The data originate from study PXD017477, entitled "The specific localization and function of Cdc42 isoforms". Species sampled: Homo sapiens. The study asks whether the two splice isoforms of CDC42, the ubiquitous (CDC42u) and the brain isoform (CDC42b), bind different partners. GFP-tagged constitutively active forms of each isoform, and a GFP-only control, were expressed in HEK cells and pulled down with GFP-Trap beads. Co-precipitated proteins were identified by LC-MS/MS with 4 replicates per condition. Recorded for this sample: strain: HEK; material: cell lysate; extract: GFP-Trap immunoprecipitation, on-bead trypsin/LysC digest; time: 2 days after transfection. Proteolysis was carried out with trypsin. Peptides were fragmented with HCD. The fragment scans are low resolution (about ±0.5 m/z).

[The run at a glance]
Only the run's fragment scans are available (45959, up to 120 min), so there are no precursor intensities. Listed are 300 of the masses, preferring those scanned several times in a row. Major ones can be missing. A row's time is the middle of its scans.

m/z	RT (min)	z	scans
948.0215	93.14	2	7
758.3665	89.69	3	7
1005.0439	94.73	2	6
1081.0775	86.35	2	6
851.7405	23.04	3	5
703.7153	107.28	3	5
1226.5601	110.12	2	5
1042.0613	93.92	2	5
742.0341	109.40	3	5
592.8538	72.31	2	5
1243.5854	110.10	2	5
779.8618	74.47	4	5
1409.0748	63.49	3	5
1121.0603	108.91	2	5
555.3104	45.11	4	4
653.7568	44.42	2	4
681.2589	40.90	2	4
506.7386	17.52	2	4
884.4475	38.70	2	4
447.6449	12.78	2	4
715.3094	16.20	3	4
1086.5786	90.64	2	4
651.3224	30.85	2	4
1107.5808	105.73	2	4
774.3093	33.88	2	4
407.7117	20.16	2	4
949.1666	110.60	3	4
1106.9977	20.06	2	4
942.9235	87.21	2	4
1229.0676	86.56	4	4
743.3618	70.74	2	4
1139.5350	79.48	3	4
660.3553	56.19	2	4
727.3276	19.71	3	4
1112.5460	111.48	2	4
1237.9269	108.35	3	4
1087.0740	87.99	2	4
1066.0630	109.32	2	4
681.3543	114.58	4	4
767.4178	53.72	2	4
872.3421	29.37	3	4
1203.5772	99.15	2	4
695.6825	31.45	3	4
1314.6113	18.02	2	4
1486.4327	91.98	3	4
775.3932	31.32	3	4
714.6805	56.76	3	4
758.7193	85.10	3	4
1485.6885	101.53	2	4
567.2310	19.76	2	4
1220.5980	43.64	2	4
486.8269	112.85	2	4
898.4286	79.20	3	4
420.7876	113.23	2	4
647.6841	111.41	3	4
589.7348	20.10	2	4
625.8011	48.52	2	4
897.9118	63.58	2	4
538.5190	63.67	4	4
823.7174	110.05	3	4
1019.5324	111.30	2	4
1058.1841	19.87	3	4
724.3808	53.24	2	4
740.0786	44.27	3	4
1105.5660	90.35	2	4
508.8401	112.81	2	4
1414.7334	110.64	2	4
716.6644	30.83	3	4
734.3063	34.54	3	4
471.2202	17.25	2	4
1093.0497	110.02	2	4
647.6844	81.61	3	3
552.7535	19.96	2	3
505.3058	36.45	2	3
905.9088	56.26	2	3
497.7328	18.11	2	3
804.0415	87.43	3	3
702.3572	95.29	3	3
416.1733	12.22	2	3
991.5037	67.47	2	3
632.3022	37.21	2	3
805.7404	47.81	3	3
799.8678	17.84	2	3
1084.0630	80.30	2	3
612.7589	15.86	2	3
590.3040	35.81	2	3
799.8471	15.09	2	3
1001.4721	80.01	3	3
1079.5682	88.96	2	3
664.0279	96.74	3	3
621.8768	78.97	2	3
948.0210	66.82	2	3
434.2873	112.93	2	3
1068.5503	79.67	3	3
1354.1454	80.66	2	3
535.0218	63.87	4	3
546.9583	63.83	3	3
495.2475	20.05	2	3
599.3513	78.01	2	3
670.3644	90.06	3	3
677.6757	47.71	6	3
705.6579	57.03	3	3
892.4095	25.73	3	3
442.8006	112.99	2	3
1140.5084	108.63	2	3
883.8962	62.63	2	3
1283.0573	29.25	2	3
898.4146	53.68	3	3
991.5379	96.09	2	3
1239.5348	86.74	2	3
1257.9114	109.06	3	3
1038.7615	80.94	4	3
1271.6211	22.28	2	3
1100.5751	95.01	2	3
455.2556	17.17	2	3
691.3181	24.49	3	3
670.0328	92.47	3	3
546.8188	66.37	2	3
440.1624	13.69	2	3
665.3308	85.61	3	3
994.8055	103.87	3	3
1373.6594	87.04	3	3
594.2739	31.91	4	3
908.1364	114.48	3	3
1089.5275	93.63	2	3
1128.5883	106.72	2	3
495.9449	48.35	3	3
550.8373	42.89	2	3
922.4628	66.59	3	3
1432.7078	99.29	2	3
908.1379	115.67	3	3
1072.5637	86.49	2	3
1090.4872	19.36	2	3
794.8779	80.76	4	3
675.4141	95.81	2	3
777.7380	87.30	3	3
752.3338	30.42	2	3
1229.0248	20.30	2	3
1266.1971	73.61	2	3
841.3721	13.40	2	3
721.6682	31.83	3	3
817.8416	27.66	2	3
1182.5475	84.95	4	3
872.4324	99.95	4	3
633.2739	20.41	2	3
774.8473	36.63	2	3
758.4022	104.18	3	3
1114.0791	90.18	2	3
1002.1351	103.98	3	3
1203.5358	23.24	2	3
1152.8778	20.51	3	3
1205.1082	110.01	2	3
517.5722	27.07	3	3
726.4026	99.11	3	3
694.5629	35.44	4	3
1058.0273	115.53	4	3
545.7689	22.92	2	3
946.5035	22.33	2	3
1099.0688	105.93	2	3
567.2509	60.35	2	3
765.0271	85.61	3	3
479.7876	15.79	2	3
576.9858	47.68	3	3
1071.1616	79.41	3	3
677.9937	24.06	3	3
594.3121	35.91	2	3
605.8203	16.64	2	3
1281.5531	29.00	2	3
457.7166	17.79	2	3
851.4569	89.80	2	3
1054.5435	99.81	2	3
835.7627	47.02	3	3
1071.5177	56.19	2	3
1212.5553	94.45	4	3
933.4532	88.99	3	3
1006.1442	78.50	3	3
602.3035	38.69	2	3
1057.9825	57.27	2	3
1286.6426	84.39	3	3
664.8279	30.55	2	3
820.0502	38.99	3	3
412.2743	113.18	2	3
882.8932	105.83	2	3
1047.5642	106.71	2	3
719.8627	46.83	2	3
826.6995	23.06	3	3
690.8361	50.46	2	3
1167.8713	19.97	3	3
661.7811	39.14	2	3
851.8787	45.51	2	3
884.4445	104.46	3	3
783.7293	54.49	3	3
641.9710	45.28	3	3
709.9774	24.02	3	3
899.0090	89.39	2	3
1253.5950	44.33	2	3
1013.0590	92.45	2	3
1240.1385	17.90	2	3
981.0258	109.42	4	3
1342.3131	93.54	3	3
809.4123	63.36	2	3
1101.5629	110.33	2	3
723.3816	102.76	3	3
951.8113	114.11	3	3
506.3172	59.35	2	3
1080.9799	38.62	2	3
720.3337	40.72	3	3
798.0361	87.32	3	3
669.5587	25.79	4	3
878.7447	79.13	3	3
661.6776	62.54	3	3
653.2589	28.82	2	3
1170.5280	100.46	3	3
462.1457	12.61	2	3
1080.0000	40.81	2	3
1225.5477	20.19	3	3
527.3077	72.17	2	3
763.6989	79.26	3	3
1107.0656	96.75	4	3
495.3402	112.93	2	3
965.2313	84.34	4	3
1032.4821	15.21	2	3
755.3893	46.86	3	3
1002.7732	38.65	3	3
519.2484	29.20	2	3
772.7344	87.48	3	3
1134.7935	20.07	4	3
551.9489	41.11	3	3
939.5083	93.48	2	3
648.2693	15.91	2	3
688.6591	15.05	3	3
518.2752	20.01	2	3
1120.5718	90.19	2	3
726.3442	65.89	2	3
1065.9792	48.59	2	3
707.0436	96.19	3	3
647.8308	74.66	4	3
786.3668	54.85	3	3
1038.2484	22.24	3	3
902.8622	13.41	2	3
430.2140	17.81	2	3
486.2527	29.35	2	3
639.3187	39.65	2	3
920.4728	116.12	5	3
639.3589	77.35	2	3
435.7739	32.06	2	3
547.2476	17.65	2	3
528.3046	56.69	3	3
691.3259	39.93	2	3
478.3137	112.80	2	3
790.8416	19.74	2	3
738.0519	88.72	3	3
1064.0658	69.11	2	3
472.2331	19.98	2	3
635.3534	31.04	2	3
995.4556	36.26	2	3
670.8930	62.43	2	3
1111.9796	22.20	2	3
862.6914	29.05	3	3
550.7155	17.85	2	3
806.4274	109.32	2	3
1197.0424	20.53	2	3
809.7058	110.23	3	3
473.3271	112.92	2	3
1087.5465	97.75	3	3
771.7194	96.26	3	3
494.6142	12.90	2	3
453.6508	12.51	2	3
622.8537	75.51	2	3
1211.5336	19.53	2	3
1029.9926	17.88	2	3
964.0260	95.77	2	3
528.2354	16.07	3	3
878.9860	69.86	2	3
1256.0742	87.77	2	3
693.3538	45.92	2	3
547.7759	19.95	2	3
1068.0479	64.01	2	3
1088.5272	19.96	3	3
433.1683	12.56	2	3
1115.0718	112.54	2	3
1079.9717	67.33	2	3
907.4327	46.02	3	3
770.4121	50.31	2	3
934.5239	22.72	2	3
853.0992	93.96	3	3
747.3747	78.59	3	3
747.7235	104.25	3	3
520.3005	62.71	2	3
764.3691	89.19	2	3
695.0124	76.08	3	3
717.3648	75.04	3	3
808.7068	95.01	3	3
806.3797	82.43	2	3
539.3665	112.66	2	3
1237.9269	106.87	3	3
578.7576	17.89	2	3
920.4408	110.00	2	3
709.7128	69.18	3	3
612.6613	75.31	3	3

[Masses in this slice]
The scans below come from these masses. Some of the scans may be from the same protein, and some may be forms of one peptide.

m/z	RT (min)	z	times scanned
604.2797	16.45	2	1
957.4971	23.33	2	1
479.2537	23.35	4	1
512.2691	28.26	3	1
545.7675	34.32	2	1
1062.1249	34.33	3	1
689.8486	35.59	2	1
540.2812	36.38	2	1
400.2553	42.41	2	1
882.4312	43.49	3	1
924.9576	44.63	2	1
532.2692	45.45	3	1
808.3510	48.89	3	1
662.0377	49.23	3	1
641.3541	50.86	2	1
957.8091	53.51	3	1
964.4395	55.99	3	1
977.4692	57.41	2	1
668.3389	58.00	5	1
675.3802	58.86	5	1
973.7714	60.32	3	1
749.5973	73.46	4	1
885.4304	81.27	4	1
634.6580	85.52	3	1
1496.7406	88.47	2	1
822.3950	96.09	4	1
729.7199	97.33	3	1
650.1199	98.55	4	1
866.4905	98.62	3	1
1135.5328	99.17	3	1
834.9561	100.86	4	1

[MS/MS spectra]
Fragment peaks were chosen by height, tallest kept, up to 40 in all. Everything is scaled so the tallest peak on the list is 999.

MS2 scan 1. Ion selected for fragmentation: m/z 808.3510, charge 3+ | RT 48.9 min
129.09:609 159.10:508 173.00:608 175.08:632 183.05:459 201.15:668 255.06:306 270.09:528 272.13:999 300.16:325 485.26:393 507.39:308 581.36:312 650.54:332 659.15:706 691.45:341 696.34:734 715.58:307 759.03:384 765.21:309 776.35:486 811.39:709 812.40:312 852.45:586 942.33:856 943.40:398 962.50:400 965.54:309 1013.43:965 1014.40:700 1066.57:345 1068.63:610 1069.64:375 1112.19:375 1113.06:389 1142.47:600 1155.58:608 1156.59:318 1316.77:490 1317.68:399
Proposed peptide: ISSPDYKDCNSAEAMDDFMKR (probable)
From: 6-phosphofructo-2-kinase/fructose-2,6-bisphosphatase 3 (PFKFB3, Q16875)
Assignments:
| m/z | ion |
|---|---|
| 175.08 | y1 |
| 581.36 | y4 |
| 696.34 | y5 |
| 811.39 | y6 |
| 942.33 | y7 |
| 1013.43 | y8 |
| 507.39 | y8²⁺ |
| 1142.47 | y9 |
| 962.50 | y16²⁺ |
| 1068.63 | y18²⁺ |
| 1112.19 | y19²⁺ |
| 1155.58 | y20²⁺ |
| 201.15 | b2 |
| 183.05 | b2-H2O |
| 270.09 | b3-H2O |
| 812.40 | y6+i |
| 943.40 | y7+i |
| 1014.40 | y8+i |

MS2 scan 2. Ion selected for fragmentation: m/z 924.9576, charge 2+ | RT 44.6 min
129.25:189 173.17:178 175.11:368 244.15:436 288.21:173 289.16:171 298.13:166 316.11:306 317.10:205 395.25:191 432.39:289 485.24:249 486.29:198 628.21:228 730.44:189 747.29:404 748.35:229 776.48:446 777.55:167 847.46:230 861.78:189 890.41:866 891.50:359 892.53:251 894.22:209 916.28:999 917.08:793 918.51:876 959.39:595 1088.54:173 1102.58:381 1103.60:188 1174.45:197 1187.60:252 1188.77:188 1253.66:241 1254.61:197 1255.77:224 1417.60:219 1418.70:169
Proposed peptide: RGYQLEPDLSEEVSAR (probable)
From: Sentrin-specific protease 2 (SENP2, Q9HC62)
Assignments:
| m/z | ion |
|---|---|
| 175.11 | y1 |
| 432.39 | y4 |
| 890.41 | y8 |
| 1102.58 | y10 |
| 747.29 | b6 |
| 959.39 | b8 |
| 1417.60 | b12 |
| 316.11 | y3-NH3 |
| 730.44 | b6-NH3 |
| 916.28 | precursor-H2O²⁺ |
| 748.35 | b6+i |
| 891.50 | y8+i |
| 1103.60 | y10+i |
| 1418.70 | b12+i |

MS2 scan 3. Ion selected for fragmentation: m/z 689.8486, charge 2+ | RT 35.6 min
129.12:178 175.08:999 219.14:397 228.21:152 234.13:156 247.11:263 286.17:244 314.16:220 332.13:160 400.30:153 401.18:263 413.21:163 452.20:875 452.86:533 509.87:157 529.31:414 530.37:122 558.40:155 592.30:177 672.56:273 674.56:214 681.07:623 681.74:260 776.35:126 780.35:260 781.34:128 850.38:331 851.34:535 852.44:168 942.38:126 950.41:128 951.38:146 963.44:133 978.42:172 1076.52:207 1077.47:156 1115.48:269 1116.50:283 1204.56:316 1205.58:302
Proposed peptide: VFNDCRDIIQR (probable)
From: Guanine nucleotide-binding protein G(s) subunit alpha isoforms short (GNAS, P63092) (or a close relative)
Assignments:
| m/z | ion |
|---|---|
| 175.08 | y1 |
| 529.31 | y4 |
| 401.18 | y6²⁺ |
| 452.20 | y7²⁺ |
| 509.87 | y8²⁺ |
| 247.11 | b2 |
| 850.38 | b7 |
| 963.44 | b8 |
| 1076.52 | b9 |
| 1204.56 | b10 |
| 286.17 | y2-NH3 |
| 1115.48 | y9-NH3 |
| 219.14 | a2 |
| 681.07 | precursor-H2O²⁺ |
| 530.37 | y4+i |
| 1077.47 | b9+i |
| 1205.58 | b10+i |

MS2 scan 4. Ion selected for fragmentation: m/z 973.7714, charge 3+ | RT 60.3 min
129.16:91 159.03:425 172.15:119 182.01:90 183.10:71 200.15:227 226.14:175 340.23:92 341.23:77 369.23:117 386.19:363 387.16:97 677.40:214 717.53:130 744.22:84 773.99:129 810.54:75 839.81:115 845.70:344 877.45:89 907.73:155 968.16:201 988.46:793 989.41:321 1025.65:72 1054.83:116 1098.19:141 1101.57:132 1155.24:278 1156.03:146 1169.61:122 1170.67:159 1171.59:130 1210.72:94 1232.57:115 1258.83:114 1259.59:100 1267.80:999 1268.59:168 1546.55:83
Proposed peptide: QAWPQNSSSCGTEGTFHLPVDTGTENR (probable)
From: Isoform 2 of Protein FAM168A (FAM168A, Q92567-2) (or a close relative)
Assignments:
| m/z | ion |
|---|---|
| 677.40 | y6 |
| 988.46 | y9 |
| 1101.57 | y10 |
| 744.22 | y13²⁺ |
| 1054.83 | y20²⁺ |
| 1098.19 | y21²⁺ |
| 1155.24 | y22²⁺ |
| 1267.80 | y24²⁺ |
| 845.70 | y24³⁺ |
| 200.15 | b2 |
| 386.19 | b3 |
| 717.53 | b14²⁺ |
| 182.01 | b2-H2O |
| 369.23 | b3-NH3 |
| 172.15 | a2 |
| 907.73 | y25³⁺ or y17-NH3²⁺ |
| 159.03 | immonium W |
| 387.16 | b3+i |
| 989.41 | y9+i |

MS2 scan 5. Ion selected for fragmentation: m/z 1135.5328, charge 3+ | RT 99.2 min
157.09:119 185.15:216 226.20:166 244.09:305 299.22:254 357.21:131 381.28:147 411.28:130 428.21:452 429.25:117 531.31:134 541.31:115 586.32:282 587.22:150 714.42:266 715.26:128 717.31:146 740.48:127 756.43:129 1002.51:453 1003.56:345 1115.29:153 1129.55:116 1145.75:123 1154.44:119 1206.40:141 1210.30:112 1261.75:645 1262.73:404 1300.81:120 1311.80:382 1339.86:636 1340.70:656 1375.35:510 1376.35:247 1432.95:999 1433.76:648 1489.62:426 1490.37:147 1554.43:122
Proposed peptide: ALNEIDAGVCEELTYEEIRDTYPEEYALR (probable)
From: 6-phosphofructo-2-kinase/fructose-2,6-bisphosphatase 3 (PFKFB3, Q16875)
Assignments:
| m/z | ion |
|---|---|
| 1145.75 | y18²⁺ |
| 1210.30 | y19²⁺ |
| 1261.75 | y20²⁺ |
| 1339.86 | y22²⁺ |
| 1375.35 | y23²⁺ |
| 1432.95 | y24²⁺ |
| 1489.62 | y25²⁺ |
| 185.15 | b2 |
| 299.22 | b3 |
| 428.21 | b4 |
| 541.31 | b5 |
| 1115.29 | b11 |
| 411.28 | b4-NH3 |
| 1340.70 | b13-NH3 |
| 756.43 | a8 |
| 157.09 | a2 or y1-H2O |
| 1129.55 | precursor-H2O³⁺ |
| 429.25 | b4+i |

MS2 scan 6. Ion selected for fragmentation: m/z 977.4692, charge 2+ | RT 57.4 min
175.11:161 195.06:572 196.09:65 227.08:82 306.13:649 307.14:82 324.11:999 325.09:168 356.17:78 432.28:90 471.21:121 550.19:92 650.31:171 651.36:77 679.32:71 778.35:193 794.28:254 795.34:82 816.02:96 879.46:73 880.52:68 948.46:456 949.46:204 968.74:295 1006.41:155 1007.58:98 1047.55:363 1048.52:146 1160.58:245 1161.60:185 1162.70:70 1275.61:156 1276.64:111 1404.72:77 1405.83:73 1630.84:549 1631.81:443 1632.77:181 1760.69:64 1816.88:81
Proposed peptide: HGEPEEDIVGLQAFQER (secure)
From: Nuclear pore complex protein Nup155 (NUP155, O75694)
Assignments:
| m/z | ion |
|---|---|
| 175.11 | y1 |
| 432.28 | y3 |
| 650.31 | y5 |
| 778.35 | y6 |
| 948.46 | y8 |
| 1047.55 | y9 |
| 1160.58 | y10 |
| 1275.61 | y11 |
| 1404.72 | y12 |
| 1630.84 | y14 |
| 816.02 | y14²⁺ |
| 1816.88 | y16 |
| 195.06 | b2 |
| 324.11 | b3 |
| 550.19 | b5 |
| 679.32 | b6 |
| 794.28 | b7 |
| 1006.41 | b9 |
| 306.13 | b3-H2O |
| 879.46 | a8 |
| 968.74 | precursor-H2O²⁺ |
| 795.34 | b7+i |
| 949.46 | y8+i |
| 1007.58 | b9+i |
| 1048.52 | y9+i |
| 1161.60 | y10+i |
| 1276.64 | y11+i |
| 1405.83 | y12+i |
| 1631.81 | y14+i |

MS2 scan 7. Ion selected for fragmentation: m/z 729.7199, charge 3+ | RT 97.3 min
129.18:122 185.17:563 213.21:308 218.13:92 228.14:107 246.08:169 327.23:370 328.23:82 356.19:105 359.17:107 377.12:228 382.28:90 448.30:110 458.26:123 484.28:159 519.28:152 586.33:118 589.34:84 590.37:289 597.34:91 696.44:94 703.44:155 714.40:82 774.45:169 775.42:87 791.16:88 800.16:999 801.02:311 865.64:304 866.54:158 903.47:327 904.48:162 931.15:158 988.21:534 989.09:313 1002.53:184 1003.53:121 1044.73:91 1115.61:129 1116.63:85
Proposed peptide: VLNMMPEEKLVEALAAATEK (secure)
From: Tudor-interacting repair regulator protein (NUDT16L1, Q9BRJ7)
Assignments:
| m/z | ion |
|---|---|
| 377.12 | y3 |
| 448.30 | y4 |
| 519.28 | y5 |
| 590.37 | y6 |
| 703.44 | y7 |
| 774.45 | y8 |
| 903.47 | y9 |
| 1002.53 | y10 |
| 1115.61 | y11 |
| 800.16 | y15²⁺ |
| 865.64 | y16²⁺ |
| 931.15 | y17²⁺ |
| 988.21 | y18²⁺ |
| 1044.73 | y19²⁺ |
| 213.21 | b2 |
| 327.23 | b3 |
| 458.26 | b4 |
| 589.34 | b5 |
| 129.18 | y1-H2O |
| 359.17 | y3-H2O |
| 185.17 | a2 |
| 775.42 | y8+i |
| 904.48 | y9+i |
| 1003.53 | y10+i |
| 1116.63 | y11+i |

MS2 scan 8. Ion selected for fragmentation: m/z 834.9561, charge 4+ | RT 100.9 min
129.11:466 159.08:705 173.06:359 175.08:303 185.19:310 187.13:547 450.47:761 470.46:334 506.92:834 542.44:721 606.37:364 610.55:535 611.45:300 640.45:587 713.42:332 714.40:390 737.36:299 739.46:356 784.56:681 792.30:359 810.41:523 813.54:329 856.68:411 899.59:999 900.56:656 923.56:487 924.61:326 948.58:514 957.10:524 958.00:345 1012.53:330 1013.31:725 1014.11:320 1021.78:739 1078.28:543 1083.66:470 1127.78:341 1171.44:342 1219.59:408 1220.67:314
Proposed peptide: SVFKPIVQIAVIENSESLDCQLLAVTHAGVR (probable)
From: Nuclear pore complex protein Nup155 (NUP155, O75694)
Assignments:
| m/z | ion |
|---|---|
| 175.08 | y1 |
| 640.45 | y6 |
| 739.46 | y7 |
| 810.41 | y8 |
| 923.56 | y9 |
| 792.30 | y15²⁺ |
| 856.68 | y16²⁺ |
| 957.10 | y18²⁺ |
| 1021.78 | y19²⁺ |
| 1078.28 | y20²⁺ |
| 1127.78 | y21²⁺ |
| 1219.59 | y23²⁺ |
| 187.13 | b2 |
| 899.59 | b8 |
| 450.47 | b8²⁺ |
| 506.92 | b9²⁺ |
| 1083.66 | b10 |
| 542.44 | b10²⁺ |
| 159.08 | a2 |
| 813.54 | b15²⁺ or y23³⁺ |
| 1012.53 | b9 or y19-H2O²⁺ |
| 900.56 | b8+i |
| 924.61 | y9+i |

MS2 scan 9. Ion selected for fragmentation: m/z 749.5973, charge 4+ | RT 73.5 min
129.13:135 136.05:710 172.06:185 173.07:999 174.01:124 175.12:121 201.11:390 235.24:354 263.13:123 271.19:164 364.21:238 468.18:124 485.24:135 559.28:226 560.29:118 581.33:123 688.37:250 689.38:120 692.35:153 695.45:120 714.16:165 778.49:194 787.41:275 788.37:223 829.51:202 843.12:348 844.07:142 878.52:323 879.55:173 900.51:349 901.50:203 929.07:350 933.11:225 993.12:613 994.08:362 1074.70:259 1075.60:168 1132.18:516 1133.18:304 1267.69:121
Proposed peptide: SIYVGNVDYGATAEELEAHFHGCGSVNR (probable)
From: Polyadenylate-binding protein 2 (PABPN1, Q86U42) (or a close relative)
Assignments:
| m/z | ion |
|---|---|
| 692.35 | y7 |
| 829.51 | y8 |
| 714.16 | y13²⁺ |
| 778.49 | y14²⁺ |
| 843.12 | y15²⁺ |
| 878.52 | y16²⁺ |
| 929.07 | y17²⁺ |
| 993.12 | y19²⁺ |
| 1074.70 | y20²⁺ |
| 1132.18 | y21²⁺ |
| 201.11 | b2 |
| 364.21 | b3 |
| 271.19 | y2-H2O |
| 933.11 | b18-H2O²⁺ |
| 173.07 | a2 |
| 136.05 | immonium Y |

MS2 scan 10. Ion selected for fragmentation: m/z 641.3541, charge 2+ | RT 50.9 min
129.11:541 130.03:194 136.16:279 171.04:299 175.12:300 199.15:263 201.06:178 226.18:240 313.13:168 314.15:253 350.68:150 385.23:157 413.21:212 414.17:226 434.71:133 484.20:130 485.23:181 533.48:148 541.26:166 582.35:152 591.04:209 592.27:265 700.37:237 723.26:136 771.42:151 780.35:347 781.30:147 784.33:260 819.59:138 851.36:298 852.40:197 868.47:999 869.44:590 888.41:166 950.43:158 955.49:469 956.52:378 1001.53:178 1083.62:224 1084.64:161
Proposed peptide: TPQSPAPCVLLR (probable)
From: FH1/FH2 domain-containing protein 1 (FHOD1, Q9Y613)
Assignments:
| m/z | ion |
|---|---|
| 175.12 | y1 |
| 700.37 | y6 |
| 350.68 | y6²⁺ |
| 771.42 | y7 |
| 868.47 | y8 |
| 434.71 | y8²⁺ |
| 955.49 | y9 |
| 1083.62 | y10 |
| 591.04 | y11²⁺ |
| 199.15 | b2 |
| 414.17 | b4 |
| 582.35 | b6 |
| 171.04 | a2 |
| 869.44 | y8+i |
| 1084.64 | y10+i |

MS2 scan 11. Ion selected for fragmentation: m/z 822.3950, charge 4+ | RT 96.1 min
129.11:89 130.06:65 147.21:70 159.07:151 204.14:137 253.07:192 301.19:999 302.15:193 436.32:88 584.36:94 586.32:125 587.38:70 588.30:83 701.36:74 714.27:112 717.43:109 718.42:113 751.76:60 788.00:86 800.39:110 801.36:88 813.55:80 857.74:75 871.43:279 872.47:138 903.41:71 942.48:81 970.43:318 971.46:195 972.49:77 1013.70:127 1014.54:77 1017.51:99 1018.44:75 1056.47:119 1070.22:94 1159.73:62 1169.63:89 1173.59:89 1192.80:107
Proposed peptide: DHPFGFVAVPTKNPDGTMNLMNWECAIPGK (probable)
From: SUMO-conjugating enzyme UBC9 (UBE2I, P63279)
Assignments:
| m/z | ion |
|---|---|
| 147.21 | y1 |
| 204.14 | y2 |
| 301.19 | y3 |
| 588.30 | y6 |
| 717.43 | y7 |
| 903.41 | y8 |
| 1017.51 | y9 |
| 253.07 | b2 |
| 701.36 | b6 |
| 800.39 | b7 |
| 871.43 | b8 |
| 436.32 | b8²⁺ |
| 970.43 | b9 |
| 1013.70 | b19²⁺ |
| 1070.22 | b20²⁺ |
| 1192.80 | b22²⁺ |
| 129.11 | y1-H2O |
| 942.48 | a9 |
| 159.07 | immonium W |
| 872.47 | b8+i |
| 971.46 | b9+i |
| 1018.44 | y9+i |

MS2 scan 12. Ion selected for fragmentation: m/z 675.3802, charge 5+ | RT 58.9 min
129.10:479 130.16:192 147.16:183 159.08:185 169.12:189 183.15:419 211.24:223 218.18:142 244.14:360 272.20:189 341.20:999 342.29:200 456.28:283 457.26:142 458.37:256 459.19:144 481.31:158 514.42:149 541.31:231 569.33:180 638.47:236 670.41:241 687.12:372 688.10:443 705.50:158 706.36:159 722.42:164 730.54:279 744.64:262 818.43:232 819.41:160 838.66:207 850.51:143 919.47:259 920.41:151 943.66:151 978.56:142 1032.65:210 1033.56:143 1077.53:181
Proposed peptide: VDKIITPLNKDHIPITDSPVVVQQHMLPPK (secure)
From: Nuclear pore complex protein Nup155 (NUP155, O75694)
Assignments:
| m/z | ion |
|---|---|
| 147.16 | y1 |
| 244.14 | y2 |
| 341.20 | y3 |
| 722.42 | y6 |
| 850.51 | y7 |
| 978.56 | y8 |
| 1077.53 | y9 |
| 638.47 | y11²⁺ |
| 687.12 | y12²⁺ |
| 730.54 | y13²⁺ |
| 838.66 | y15²⁺ |
| 943.66 | y17²⁺ |
| 456.28 | b4 |
| 569.33 | b5 |
| 670.41 | b6 |
| 688.10 | b12²⁺ |
| 744.64 | b13²⁺ |
| 129.10 | y1-H2O |
| 541.31 | a5 |

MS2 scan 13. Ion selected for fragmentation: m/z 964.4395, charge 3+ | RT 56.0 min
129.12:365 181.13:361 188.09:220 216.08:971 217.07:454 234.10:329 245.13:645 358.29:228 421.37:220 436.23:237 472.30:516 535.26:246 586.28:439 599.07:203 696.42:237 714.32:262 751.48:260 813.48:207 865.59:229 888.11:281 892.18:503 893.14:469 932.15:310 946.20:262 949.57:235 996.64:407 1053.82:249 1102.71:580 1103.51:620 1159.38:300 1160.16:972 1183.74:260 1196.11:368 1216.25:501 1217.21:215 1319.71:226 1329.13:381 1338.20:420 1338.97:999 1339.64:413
Proposed peptide: SQPFINPDSQGHCPATSDSGITDVAMSK picked at isotope +1 (probable)
From: E3 ubiquitin-protein ligase SHPRH (SHPRH, Q149N8)
Assignments:
| m/z | ion |
|---|---|
| 234.10 | y2 |
| 436.23 | y4 |
| 535.26 | y5 |
| 751.48 | y7 |
| 996.64 | y20²⁺ |
| 1053.82 | y21²⁺ |
| 1102.71 | y22²⁺ |
| 1159.38 | y23²⁺ |
| 1216.25 | y24²⁺ |
| 1338.20 | y26²⁺ |
| 216.08 | b2 |
| 1329.13 | b26²⁺ |
| 129.12 | y1-H2O |
| 188.09 | a2 |

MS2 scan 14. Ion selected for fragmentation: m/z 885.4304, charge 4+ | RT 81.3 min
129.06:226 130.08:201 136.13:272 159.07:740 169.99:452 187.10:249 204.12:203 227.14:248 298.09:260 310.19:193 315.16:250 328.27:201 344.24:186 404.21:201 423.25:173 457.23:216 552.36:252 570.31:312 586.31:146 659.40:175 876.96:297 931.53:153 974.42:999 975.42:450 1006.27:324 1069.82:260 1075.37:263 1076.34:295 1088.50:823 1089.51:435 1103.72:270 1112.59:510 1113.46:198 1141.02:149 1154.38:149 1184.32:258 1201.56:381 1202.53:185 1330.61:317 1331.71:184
Proposed peptide: WQQTQQNKESGLVYTEDEWQKEWNELIK picked at isotope +1 (probable)
From: OTU domain-containing protein 7B (OTUD7B, Q6GQQ9)
Assignments:
| m/z | ion |
|---|---|
| 187.10 | y3²⁺ |
| 931.53 | y7 |
| 1006.27 | y15²⁺ |
| 1141.02 | y18²⁺ |
| 1184.32 | y19²⁺ |
| 1075.37 | y26³⁺ |
| 315.16 | b2 |
| 586.31 | b9²⁺ |
| 129.06 | y1-H2O |
| 298.09 | b2-NH3 |
| 1154.38 | b9-NH3 |
| 136.13 | immonium Y |
| 159.07 | immonium W |

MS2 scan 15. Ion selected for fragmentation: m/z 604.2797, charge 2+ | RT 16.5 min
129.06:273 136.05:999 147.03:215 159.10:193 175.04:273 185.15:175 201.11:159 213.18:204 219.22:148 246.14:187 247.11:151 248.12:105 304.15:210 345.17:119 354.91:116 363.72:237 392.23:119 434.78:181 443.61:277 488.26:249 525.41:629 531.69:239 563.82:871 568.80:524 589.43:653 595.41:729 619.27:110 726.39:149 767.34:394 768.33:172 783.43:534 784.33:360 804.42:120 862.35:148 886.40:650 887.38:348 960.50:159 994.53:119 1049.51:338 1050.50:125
Proposed peptide: ASYCGHTEIAR (probable)
From: Ankyrin repeat domain-containing protein 39 (ANKRD39, Q53RE8)
Assignments:
| m/z | ion |
|---|---|
| 175.04 | y1 |
| 246.14 | y2 |
| 488.26 | y4 |
| 589.43 | y5 |
| 726.39 | y6 |
| 363.72 | y6²⁺ |
| 783.43 | y7 |
| 392.23 | y7²⁺ |
| 886.40 | y8 |
| 1049.51 | y9 |
| 525.41 | y9²⁺ |
| 568.80 | y10²⁺ |
| 159.10 | b2 |
| 619.27 | b6 |
| 434.78 | y8-H2O²⁺ |
| 304.15 | b3-H2O |
| 595.41 | precursor-H2O²⁺ |
| 136.05 | immonium Y |
| 887.38 | y8+i |
| 1050.50 | y9+i |

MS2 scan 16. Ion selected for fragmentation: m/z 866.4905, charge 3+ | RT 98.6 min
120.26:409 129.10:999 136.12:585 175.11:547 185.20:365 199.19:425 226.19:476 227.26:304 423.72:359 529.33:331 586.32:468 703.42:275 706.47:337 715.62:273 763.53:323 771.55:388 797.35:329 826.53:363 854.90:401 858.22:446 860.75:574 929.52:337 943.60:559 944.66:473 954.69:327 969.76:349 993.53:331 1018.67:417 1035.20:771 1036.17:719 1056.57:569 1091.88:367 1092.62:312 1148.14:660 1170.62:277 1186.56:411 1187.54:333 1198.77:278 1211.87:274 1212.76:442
Proposed peptide: FQREERPLFPQILATIELLQR (secure)
From: Serine/threonine-protein kinase A-Raf (ARAF, P10398)
Assignments:
| m/z | ion |
|---|---|
| 175.11 | y1 |
| 529.33 | y4 |
| 943.60 | y8 |
| 954.69 | y16²⁺ |
| 423.72 | b6²⁺ |
| 1035.20 | b17²⁺ |
| 1091.88 | b18²⁺ |
| 1148.14 | b19²⁺ |
| 1211.87 | b20²⁺ |
| 1056.57 | b8 or y9 |
| 860.75 | precursor-H2O³⁺ |

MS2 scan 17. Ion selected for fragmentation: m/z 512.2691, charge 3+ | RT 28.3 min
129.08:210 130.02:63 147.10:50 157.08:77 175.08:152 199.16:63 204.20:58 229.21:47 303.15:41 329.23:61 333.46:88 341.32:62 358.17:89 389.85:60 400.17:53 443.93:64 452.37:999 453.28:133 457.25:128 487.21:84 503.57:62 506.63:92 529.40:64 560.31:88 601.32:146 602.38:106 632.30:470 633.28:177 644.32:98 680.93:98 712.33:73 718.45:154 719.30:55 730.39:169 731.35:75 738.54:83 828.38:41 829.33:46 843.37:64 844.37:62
Against scan 3, this peptide measures about 156.10 Da heavier. Shared peaks include scan 3's y1, y4 and y7²⁺.
Proposed peptide: RVFNDCRDIIQR (probable)
From: Guanine nucleotide-binding protein G(s) subunit alpha isoforms short (GNAS, P63092) (or a close relative)
Assignments:
| m/z | ion |
|---|---|
| 175.08 | y1 |
| 303.15 | y2 |
| 529.40 | y4 |
| 644.32 | y5 |
| 452.37 | y7²⁺ |
| 632.30 | b5 |
| 560.31 | b9²⁺ |
| 157.08 | y1-H2O |
| 129.08 | a1 or b2²⁺ |
| 680.93 | b11²⁺ or y11-H2O²⁺ |
| 506.63 | precursor-H2O³⁺ |
| 633.28 | b5+i |

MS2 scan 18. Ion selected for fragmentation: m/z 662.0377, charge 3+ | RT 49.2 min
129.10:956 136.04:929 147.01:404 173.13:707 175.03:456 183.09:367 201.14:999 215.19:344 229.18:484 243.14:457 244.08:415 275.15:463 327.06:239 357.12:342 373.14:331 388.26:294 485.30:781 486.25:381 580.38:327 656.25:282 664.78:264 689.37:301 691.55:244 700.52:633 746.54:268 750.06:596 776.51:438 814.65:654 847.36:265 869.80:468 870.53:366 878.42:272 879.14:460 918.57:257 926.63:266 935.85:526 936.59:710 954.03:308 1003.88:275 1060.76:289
Proposed peptide: LDQEVAEVDKNIELLKK (secure)
From: Tumor susceptibility gene 101 protein (TSG101, Q99816)
Assignments:
| m/z | ion |
|---|---|
| 147.01 | y1 |
| 275.15 | y2 |
| 388.26 | y3 |
| 664.78 | y11²⁺ |
| 700.52 | y12²⁺ |
| 750.06 | y13²⁺ |
| 814.65 | y14²⁺ |
| 878.42 | y15²⁺ |
| 935.85 | y16²⁺ |
| 229.18 | b2 |
| 357.12 | b3 |
| 129.10 | y1-H2O |
| 691.55 | y12-H2O²⁺ |
| 201.14 | a2 |

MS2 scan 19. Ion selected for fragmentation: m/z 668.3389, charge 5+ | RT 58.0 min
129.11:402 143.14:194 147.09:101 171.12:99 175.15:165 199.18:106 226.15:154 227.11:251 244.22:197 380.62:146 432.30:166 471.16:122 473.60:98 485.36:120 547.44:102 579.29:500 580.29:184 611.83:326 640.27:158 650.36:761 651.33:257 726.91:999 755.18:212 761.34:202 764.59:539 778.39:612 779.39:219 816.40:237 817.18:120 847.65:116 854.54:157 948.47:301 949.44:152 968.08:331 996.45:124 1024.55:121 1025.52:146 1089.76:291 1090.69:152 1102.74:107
Relative to scan 6, this peptide measures about 1383.73 Da heavier. Recurring here: that scan's y1, y3, y5, y6 and y8.
Proposed peptide: KDPQGLGLHFYKHGEPEEDIVGLQAFQER (secure)
From: Nuclear pore complex protein Nup155 (NUP155, O75694)
Assignments:
| m/z | ion |
|---|---|
| 175.15 | y1 |
| 432.30 | y3 |
| 579.29 | y4 |
| 650.36 | y5 |
| 778.39 | y6 |
| 948.47 | y8 |
| 244.22 | b2 |
| 171.12 | b3²⁺ |
| 547.44 | b10²⁺ |
| 854.54 | b15²⁺ |
| 1089.76 | b19²⁺ |
| 726.91 | b19³⁺ |
| 764.59 | b20³⁺ |
| 226.15 | b2-H2O |
| 227.11 | b2-NH3 |
| 761.34 | y6-NH3 or b13²⁺ |
| 816.40 | y14²⁺ or b22³⁺ |
| 580.29 | y4+i |
| 651.33 | y5+i |
| 779.39 | y6+i |
| 949.44 | y8+i |

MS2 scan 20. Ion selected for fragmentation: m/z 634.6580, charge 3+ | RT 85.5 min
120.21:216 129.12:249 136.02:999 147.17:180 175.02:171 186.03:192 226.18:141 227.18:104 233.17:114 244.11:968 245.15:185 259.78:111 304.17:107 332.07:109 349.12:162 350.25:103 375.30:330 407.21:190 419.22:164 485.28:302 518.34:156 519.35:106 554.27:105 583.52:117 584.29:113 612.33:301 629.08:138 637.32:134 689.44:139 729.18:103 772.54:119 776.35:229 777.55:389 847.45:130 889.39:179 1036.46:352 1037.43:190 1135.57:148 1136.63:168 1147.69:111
Proposed peptide: QGYPALHVFSTFFYPK (secure)
From: Sentrin-specific protease 2 (SENP2, Q9HC62)
Assignments:
| m/z | ion |
|---|---|
| 147.17 | y1 |
| 244.11 | y2 |
| 407.21 | y3 |
| 554.27 | y4 |
| 889.39 | y7 |
| 1036.46 | y8 |
| 1135.57 | y9 |
| 637.32 | y10²⁺ |
| 729.18 | y12²⁺ |
| 777.55 | y13²⁺ |
| 186.03 | b2 |
| 349.12 | b3 |
| 175.02 | b3²⁺ |
| 129.12 | y1-H2O |
| 226.18 | y2-H2O |
| 332.07 | b3-NH3 |
| 612.33 | b6-H2O |
| 136.02 | immonium Y |
| 1037.43 | y8+i |

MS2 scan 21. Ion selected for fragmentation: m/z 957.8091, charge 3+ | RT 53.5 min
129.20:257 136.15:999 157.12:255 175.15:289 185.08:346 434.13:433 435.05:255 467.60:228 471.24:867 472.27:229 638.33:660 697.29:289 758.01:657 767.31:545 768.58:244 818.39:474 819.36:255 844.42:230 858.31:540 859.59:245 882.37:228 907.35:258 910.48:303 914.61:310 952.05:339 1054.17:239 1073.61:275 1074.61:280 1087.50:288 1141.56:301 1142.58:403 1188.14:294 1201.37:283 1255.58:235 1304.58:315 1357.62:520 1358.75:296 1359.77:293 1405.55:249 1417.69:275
Proposed peptide: LAATEQYHQVLCPGPSQDDPLHPLNK (probable)
From: Protein-lysine N-trimethyltransferase SMYD5 (SMYD5, Q6GMV2)
Assignments:
| m/z | ion |
|---|---|
| 471.24 | y4 |
| 818.39 | y7 |
| 1417.69 | y13 |
| 758.01 | y14²⁺ |
| 185.08 | b2 |
| 1141.56 | b10 |
| 1357.62 | b12 |
| 1201.37 | b22²⁺ |
| 157.12 | a2 |
| 952.05 | precursor-H2O³⁺ |
| 136.15 | immonium Y |
| 472.27 | y4+i |
| 819.36 | y7+i |
| 1358.75 | b12+i |

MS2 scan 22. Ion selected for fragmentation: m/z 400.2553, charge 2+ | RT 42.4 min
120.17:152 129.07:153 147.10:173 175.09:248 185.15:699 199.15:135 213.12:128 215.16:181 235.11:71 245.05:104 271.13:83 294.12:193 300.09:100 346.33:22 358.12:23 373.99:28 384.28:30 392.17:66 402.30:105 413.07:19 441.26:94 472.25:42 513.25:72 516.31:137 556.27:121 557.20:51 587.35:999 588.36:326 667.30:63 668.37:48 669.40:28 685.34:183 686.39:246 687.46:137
Proposed peptide: LVSQKPK (favoured); alternatively IVALDLR (outside chance)
More than one sequence is compatible with the scan.
From: Glucosidase 2 subunit beta (PRKCSH, P14314), if the peptide is right
Assignments for the leading candidate:
| m/z | ion |
|---|---|
| 147.10 | y1 |
| 587.35 | y5 |
| 294.12 | y5²⁺ |
| 686.39 | y6 |
| 213.12 | b2 |
| 300.09 | b3 |
| 556.27 | b5 |
| 129.07 | y1-H2O |
| 185.15 | a2 |
| 557.20 | b5+i |
| 588.36 | y5+i |
| 687.46 | y6+i |

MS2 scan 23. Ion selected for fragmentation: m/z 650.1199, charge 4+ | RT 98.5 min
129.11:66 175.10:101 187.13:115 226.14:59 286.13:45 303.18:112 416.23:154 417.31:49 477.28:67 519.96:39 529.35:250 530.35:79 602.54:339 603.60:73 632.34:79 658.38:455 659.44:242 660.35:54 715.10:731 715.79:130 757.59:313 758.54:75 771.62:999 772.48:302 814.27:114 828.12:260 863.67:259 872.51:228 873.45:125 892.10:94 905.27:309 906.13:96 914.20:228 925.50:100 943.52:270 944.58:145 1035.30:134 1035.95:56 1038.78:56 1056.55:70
The same neutral mass as scan 16, in a different charge state and at about the same time. Shared peaks include that scan's b17²⁺, y1, y4 and y8.
Proposed peptide: FQREERPLFPQILATIELLQR (secure)
From: Serine/threonine-protein kinase A-Raf (ARAF, P10398)
Assignments:
| m/z | ion |
|---|---|
| 175.10 | y1 |
| 303.18 | y2 |
| 416.23 | y3 |
| 529.35 | y4 |
| 658.38 | y5 |
| 872.51 | y7 |
| 943.52 | y8 |
| 602.54 | b9²⁺ |
| 715.10 | b11²⁺ |
| 863.67 | b14²⁺ |
| 914.20 | b15²⁺ |
| 1035.30 | b17²⁺ |
| 286.13 | y2-NH3 |
| 905.27 | b15-H2O²⁺ |
| 828.12 | y14²⁺ or b13²⁺ |
| 925.50 | b7-H2O or y8-H2O |
| 417.31 | y3+i |
| 530.35 | y4+i |
| 659.44 | y5+i |
| 873.45 | y7+i |
| 944.58 | y8+i |

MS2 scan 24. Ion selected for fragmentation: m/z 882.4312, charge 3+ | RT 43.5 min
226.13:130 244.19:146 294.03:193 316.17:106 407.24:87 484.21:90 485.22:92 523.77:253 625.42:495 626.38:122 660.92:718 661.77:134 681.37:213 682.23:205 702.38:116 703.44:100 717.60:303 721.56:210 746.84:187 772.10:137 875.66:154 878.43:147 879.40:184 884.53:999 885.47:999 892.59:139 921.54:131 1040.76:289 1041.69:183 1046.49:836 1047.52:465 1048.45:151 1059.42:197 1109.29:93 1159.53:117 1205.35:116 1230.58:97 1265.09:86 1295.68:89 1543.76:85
Proposed peptide: unassigned

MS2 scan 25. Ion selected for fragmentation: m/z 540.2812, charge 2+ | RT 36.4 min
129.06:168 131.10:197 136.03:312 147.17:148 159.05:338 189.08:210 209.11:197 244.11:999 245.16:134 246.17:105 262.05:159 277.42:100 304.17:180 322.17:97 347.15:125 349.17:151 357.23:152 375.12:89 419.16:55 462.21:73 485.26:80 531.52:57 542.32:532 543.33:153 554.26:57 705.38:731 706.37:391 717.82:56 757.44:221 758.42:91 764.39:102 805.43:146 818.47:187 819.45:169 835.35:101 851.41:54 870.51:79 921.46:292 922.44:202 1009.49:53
Proposed peptide: ASCLYGQLPK (probable)
From: Glutathione S-transferase P (GSTP1, P09211)
Assignments:
| m/z | ion |
|---|---|
| 147.17 | y1 |
| 244.11 | y2 |
| 357.23 | y3 |
| 485.26 | y4 |
| 542.32 | y5 |
| 705.38 | y6 |
| 818.47 | y7 |
| 921.46 | y8 |
| 159.05 | b2 |
| 262.05 | b3 |
| 375.12 | b4 |
| 129.06 | y1-H2O |
| 131.10 | a2 |
| 347.15 | a4 |
| 531.52 | precursor-H2O²⁺ |
| 136.03 | immonium Y |
| 543.33 | y5+i |
| 706.37 | y6+i |
| 922.44 | y8+i |

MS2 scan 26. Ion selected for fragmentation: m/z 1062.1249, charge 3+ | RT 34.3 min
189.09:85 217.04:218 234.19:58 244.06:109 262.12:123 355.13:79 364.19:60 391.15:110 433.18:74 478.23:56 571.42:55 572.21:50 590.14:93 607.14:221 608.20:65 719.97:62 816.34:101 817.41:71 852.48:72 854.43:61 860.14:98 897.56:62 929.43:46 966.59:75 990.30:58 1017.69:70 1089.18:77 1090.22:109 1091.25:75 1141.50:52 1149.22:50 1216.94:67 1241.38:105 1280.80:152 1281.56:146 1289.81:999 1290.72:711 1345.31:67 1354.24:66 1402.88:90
Proposed peptide: SEFNEPGEDFTEVHQNWNAHSSASEHAK (probable)
From: H/ACA ribonucleoprotein complex non-core subunit NAF1 (NAF1, Q96HR8)
Assignments:
| m/z | ion |
|---|---|
| 355.13 | y3 |
| 571.42 | y5 |
| 816.34 | y8 |
| 719.97 | y13²⁺ |
| 852.48 | y15²⁺ |
| 966.59 | y17²⁺ |
| 1090.22 | y19²⁺ |
| 1241.38 | y22²⁺ |
| 1289.81 | y23²⁺ |
| 860.14 | y23³⁺ |
| 1354.24 | y24²⁺ |
| 990.30 | y26³⁺ |
| 217.04 | b2 |
| 364.19 | b3 |
| 478.23 | b4 |
| 607.14 | b5 |
| 1280.80 | y23-H2O²⁺ |
| 1402.88 | y25-NH3²⁺ |
| 590.14 | b5-NH3 |
| 189.09 | a2 |
| 608.20 | b5+i |

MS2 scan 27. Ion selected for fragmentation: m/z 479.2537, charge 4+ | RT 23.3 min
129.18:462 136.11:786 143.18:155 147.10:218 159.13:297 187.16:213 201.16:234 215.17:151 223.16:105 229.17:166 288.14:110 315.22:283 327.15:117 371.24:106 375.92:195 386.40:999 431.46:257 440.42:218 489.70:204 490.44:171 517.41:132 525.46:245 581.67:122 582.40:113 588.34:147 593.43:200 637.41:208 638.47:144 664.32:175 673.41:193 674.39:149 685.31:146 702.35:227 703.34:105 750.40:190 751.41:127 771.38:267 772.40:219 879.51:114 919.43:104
Proposed peptide: KLENCNYAVELGKHPAK (probable)
From: Plastin-3 (PLS3, P13797)
Assignments:
| m/z | ion |
|---|---|
| 147.10 | y1 |
| 315.22 | y3 |
| 637.41 | y6 |
| 750.40 | y7 |
| 375.92 | y7²⁺ |
| 879.51 | y8 |
| 440.42 | y8²⁺ |
| 489.70 | y9²⁺ |
| 327.15 | y9³⁺ |
| 525.46 | y10²⁺ |
| 371.24 | b3 |
| 588.34 | b5 |
| 702.35 | b6 |
| 129.18 | y1-H2O |
| 201.16 | y2-NH3 |
| 431.46 | y8-H2O²⁺ |
| 685.31 | b6-NH3 |
| 136.11 | immonium Y |
| 703.34 | b6+i |

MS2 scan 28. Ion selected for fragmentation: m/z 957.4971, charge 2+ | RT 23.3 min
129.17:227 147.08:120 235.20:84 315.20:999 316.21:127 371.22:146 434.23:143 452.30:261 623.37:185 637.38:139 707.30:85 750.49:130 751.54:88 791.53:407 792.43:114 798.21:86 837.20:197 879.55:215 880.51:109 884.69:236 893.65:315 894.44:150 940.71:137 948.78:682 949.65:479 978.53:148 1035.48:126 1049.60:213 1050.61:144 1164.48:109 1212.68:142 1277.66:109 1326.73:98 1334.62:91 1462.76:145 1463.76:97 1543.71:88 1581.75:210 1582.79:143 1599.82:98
Same neutral mass as scan 27, at another charge and at about the same time. The peaks in common include that scan's b3, y1, y3, y6, y7 and y8.
Proposed peptide: KLENCNYAVELGKHPAK (probable)
From: Plastin-3 (PLS3, P13797)
Assignments:
| m/z | ion |
|---|---|
| 147.08 | y1 |
| 315.20 | y3 |
| 452.30 | y4 |
| 637.38 | y6 |
| 750.49 | y7 |
| 879.55 | y8 |
| 978.53 | y9 |
| 1049.60 | y10 |
| 1212.68 | y11 |
| 1326.73 | y12 |
| 1543.71 | y14 |
| 837.20 | y15²⁺ |
| 893.65 | y16²⁺ |
| 371.22 | b3 |
| 1035.48 | b9 |
| 1164.48 | b10 |
| 1277.66 | b11 |
| 1334.62 | b12 |
| 1462.76 | b13 |
| 1599.82 | b14 |
| 129.17 | y1-H2O |
| 434.23 | y4-H2O |
| 1581.75 | b14-H2O |
| 791.53 | b14-H2O²⁺ |
| 884.69 | b16²⁺ or y16-H2O²⁺ |
| 948.78 | precursor-H2O²⁺ |
| 880.51 | y8+i |
| 1050.61 | y10+i |
| 1463.76 | b13+i |

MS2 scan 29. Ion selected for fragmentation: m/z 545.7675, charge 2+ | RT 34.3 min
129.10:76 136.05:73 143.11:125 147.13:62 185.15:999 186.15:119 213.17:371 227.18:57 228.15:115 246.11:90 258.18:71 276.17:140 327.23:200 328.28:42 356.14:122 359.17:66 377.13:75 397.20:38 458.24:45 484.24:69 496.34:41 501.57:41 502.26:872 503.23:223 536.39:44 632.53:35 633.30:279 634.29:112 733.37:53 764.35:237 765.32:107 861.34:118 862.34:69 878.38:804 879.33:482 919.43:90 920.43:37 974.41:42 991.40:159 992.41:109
Relative to scan 7, the neutral mass is about 1096.62 Da lighter. Recurring here: that scan's b2, b3 and b4. Shifted by that mass, divided by the ion's charge: that scan's y19²⁺ to 496.34 (y8²⁺ here).
Proposed peptide: VLNMMPEEK (secure)
From: Tudor-interacting repair regulator protein (NUDT16L1, Q9BRJ7)
Assignments:
| m/z | ion |
|---|---|
| 147.13 | y1 |
| 276.17 | y2 |
| 502.26 | y4 |
| 633.30 | y5 |
| 764.35 | y6 |
| 878.38 | y7 |
| 991.40 | y8 |
| 496.34 | y8²⁺ |
| 213.17 | b2 |
| 327.23 | b3 |
| 458.24 | b4 |
| 129.10 | y1-H2O |
| 258.18 | y2-H2O |
| 484.24 | y4-H2O |
| 861.34 | y7-NH3 |
| 974.41 | y8-NH3 |
| 185.15 | a2 |
| 503.23 | y4+i |
| 634.29 | y5+i |
| 765.32 | y6+i |
| 862.34 | y7-NH3+i |
| 879.33 | y7+i |
| 992.41 | y8+i |

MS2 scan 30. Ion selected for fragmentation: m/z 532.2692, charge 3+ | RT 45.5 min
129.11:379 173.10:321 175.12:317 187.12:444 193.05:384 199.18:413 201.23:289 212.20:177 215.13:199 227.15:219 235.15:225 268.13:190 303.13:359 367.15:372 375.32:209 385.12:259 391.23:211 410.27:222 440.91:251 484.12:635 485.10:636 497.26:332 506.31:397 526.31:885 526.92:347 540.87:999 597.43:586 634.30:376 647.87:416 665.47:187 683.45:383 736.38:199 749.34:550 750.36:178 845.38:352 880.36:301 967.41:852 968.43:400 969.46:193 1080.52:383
Proposed peptide: QTATILSMDKDCLR (probable)
From: GTP-binding protein 1 (GTPBP1, O00178)
Assignments:
| m/z | ion |
|---|---|
| 175.12 | y1 |
| 391.23 | y3 |
| 506.31 | y4 |
| 634.30 | y5 |
| 749.34 | y6 |
| 375.32 | y6²⁺ |
| 880.36 | y7 |
| 440.91 | y7²⁺ |
| 967.41 | y8 |
| 484.12 | y8²⁺ |
| 1080.52 | y9 |
| 540.87 | y9²⁺ |
| 597.43 | y10²⁺ |
| 647.87 | y11²⁺ |
| 683.45 | y12²⁺ |
| 385.12 | b4-NH3 |
| 497.26 | b5-H2O |
| 526.31 | precursor-H2O³⁺ |
| 750.36 | y6+i |
| 968.43 | y8+i |

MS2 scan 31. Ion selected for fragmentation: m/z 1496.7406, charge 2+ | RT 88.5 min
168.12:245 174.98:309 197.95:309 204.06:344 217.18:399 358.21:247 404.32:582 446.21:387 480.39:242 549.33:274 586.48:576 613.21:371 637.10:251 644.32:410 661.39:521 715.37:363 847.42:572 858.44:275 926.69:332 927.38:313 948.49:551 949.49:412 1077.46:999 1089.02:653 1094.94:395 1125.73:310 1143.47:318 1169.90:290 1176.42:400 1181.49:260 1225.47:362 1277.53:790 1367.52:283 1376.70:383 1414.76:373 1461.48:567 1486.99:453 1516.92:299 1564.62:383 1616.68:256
Proposed peptide: MLLADQGQSWKEEVVTVETWQEGSLK picked at isotope +1 (uncertain); alternatively MLLADQGQ[Deamidated]SWKEEVVTVETWQEGSLK (outside chance); alternatively MLLADQ[Deamidated]GQSWKEEVVTVETWQEGSLK (outside chance)
From: Glutathione S-transferase P (GSTP1, P09211), if the peptide is right
Assignments for the leading candidate:
| m/z | ion |
|---|---|
| 404.32 | y4 |
| 661.39 | y6 |
| 847.42 | y7 |
| 948.49 | y8 |
| 1077.46 | y9 |
| 1176.42 | y10 |
| 1277.53 | y11 |
| 1376.70 | y12 |
| 358.21 | b3 |
| 927.38 | b9-NH3 |
| 217.18 | a2 |
| 644.32 | a6 or y6-NH3 |
| 1486.99 | precursor-H2O²⁺ |
| 949.49 | y8+i |

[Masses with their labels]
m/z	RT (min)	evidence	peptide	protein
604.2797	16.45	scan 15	ASYCGHTEIAR	ANKRD39
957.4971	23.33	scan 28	KLENCNYAVELGKHPAK	PLS3
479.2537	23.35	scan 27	KLENCNYAVELGKHPAK	PLS3
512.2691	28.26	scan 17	RVFNDCRDIIQR	GNAS (or a close relative)
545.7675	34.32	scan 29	VLNMMPEEK	NUDT16L1
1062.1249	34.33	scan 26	SEFNEPGEDFTEVHQNWNAHSSASEHAK	NAF1
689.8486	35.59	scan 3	VFNDCRDIIQR	GNAS (or a close relative)
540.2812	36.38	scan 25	ASCLYGQLPK	GSTP1
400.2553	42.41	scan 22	LVSQKPK (uncertain)	PRKCSH, if the peptide is right
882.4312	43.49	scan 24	unlabelled	-
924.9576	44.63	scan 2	RGYQLEPDLSEEVSAR	SENP2
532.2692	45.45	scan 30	QTATILSMDKDCLR	GTPBP1
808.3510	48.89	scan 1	ISSPDYKDCNSAEAMDDFMKR	PFKFB3
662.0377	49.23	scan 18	LDQEVAEVDKNIELLKK	TSG101
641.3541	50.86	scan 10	TPQSPAPCVLLR	FHOD1
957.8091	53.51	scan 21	LAATEQYHQVLCPGPSQDDPLHPLNK	SMYD5
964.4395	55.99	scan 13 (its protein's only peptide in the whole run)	SQPFINPDSQGHCPATSDSGITDVAMSK picked at isotope +1	SHPRH (rests on one peptide)
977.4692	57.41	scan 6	HGEPEEDIVGLQAFQER	NUP155
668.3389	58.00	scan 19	KDPQGLGLHFYKHGEPEEDIVGLQAFQER	NUP155
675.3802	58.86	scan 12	VDKIITPLNKDHIPITDSPVVVQQHMLPPK	NUP155
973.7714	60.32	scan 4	QAWPQNSSSCGTEGTFHLPVDTGTENR	FAM168A (or a close relative)
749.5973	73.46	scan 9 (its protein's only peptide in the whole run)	SIYVGNVDYGATAEELEAHFHGCGSVNR	PABPN1 (or a close relative) (rests on one peptide)
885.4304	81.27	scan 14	WQQTQQNKESGLVYTEDEWQKEWNELIK picked at isotope +1	OTUD7B
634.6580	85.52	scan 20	QGYPALHVFSTFFYPK	SENP2
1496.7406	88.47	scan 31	MLLADQGQSWKEEVVTVETWQEGSLK picked at isotope +1 (only a guess)	GSTP1, if the peptide is right
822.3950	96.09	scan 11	DHPFGFVAVPTKNPDGTMNLMNWECAIPGK	UBE2I
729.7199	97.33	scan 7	VLNMMPEEKLVEALAAATEK	NUDT16L1
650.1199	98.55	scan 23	FQREERPLFPQILATIELLQR	ARAF
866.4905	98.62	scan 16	FQREERPLFPQILATIELLQR	ARAF
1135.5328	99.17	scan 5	ALNEIDAGVCEELTYEEIRDTYPEEYALR	PFKFB3
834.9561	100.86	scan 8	SVFKPIVQIAVIENSESLDCQLLAVTHAGVR	NUP155

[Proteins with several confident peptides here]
- Scans 1 and 5: 2 peptides of 6-phosphofructo-2-kinase/fructose-2,6-bisphosphatase 3 (PFKFB3, Q16875). These scans cover residues 170-190 and 320-348 of its 520 residues.
- Scans 2 and 20: 2 peptides of Sentrin-specific protease 2 (SENP2, Q9HC62). These scans cover residues 313-328 and 430-445 of its 589 residues.
- Scans 3 and 17: 2 peptides of Guanine nucleotide-binding protein G(s) subunit alpha isoforms short (GNAS, P63092). These scans cover residues 374-385 of its 394 residues. Each could also come from a close relative.
- Scans 6, 8, 12 and 19: 4 peptides of Nuclear pore complex protein Nup155 (NUP155, O75694). These scans cover residues 337-367, 469-498 and 940-968 of its 1391 residues.
- Scans 7 and 29: 2 peptides of Tudor-interacting repair regulator protein (NUDT16L1, Q9BRJ7). These scans cover residues 179-198 of its 211 residues.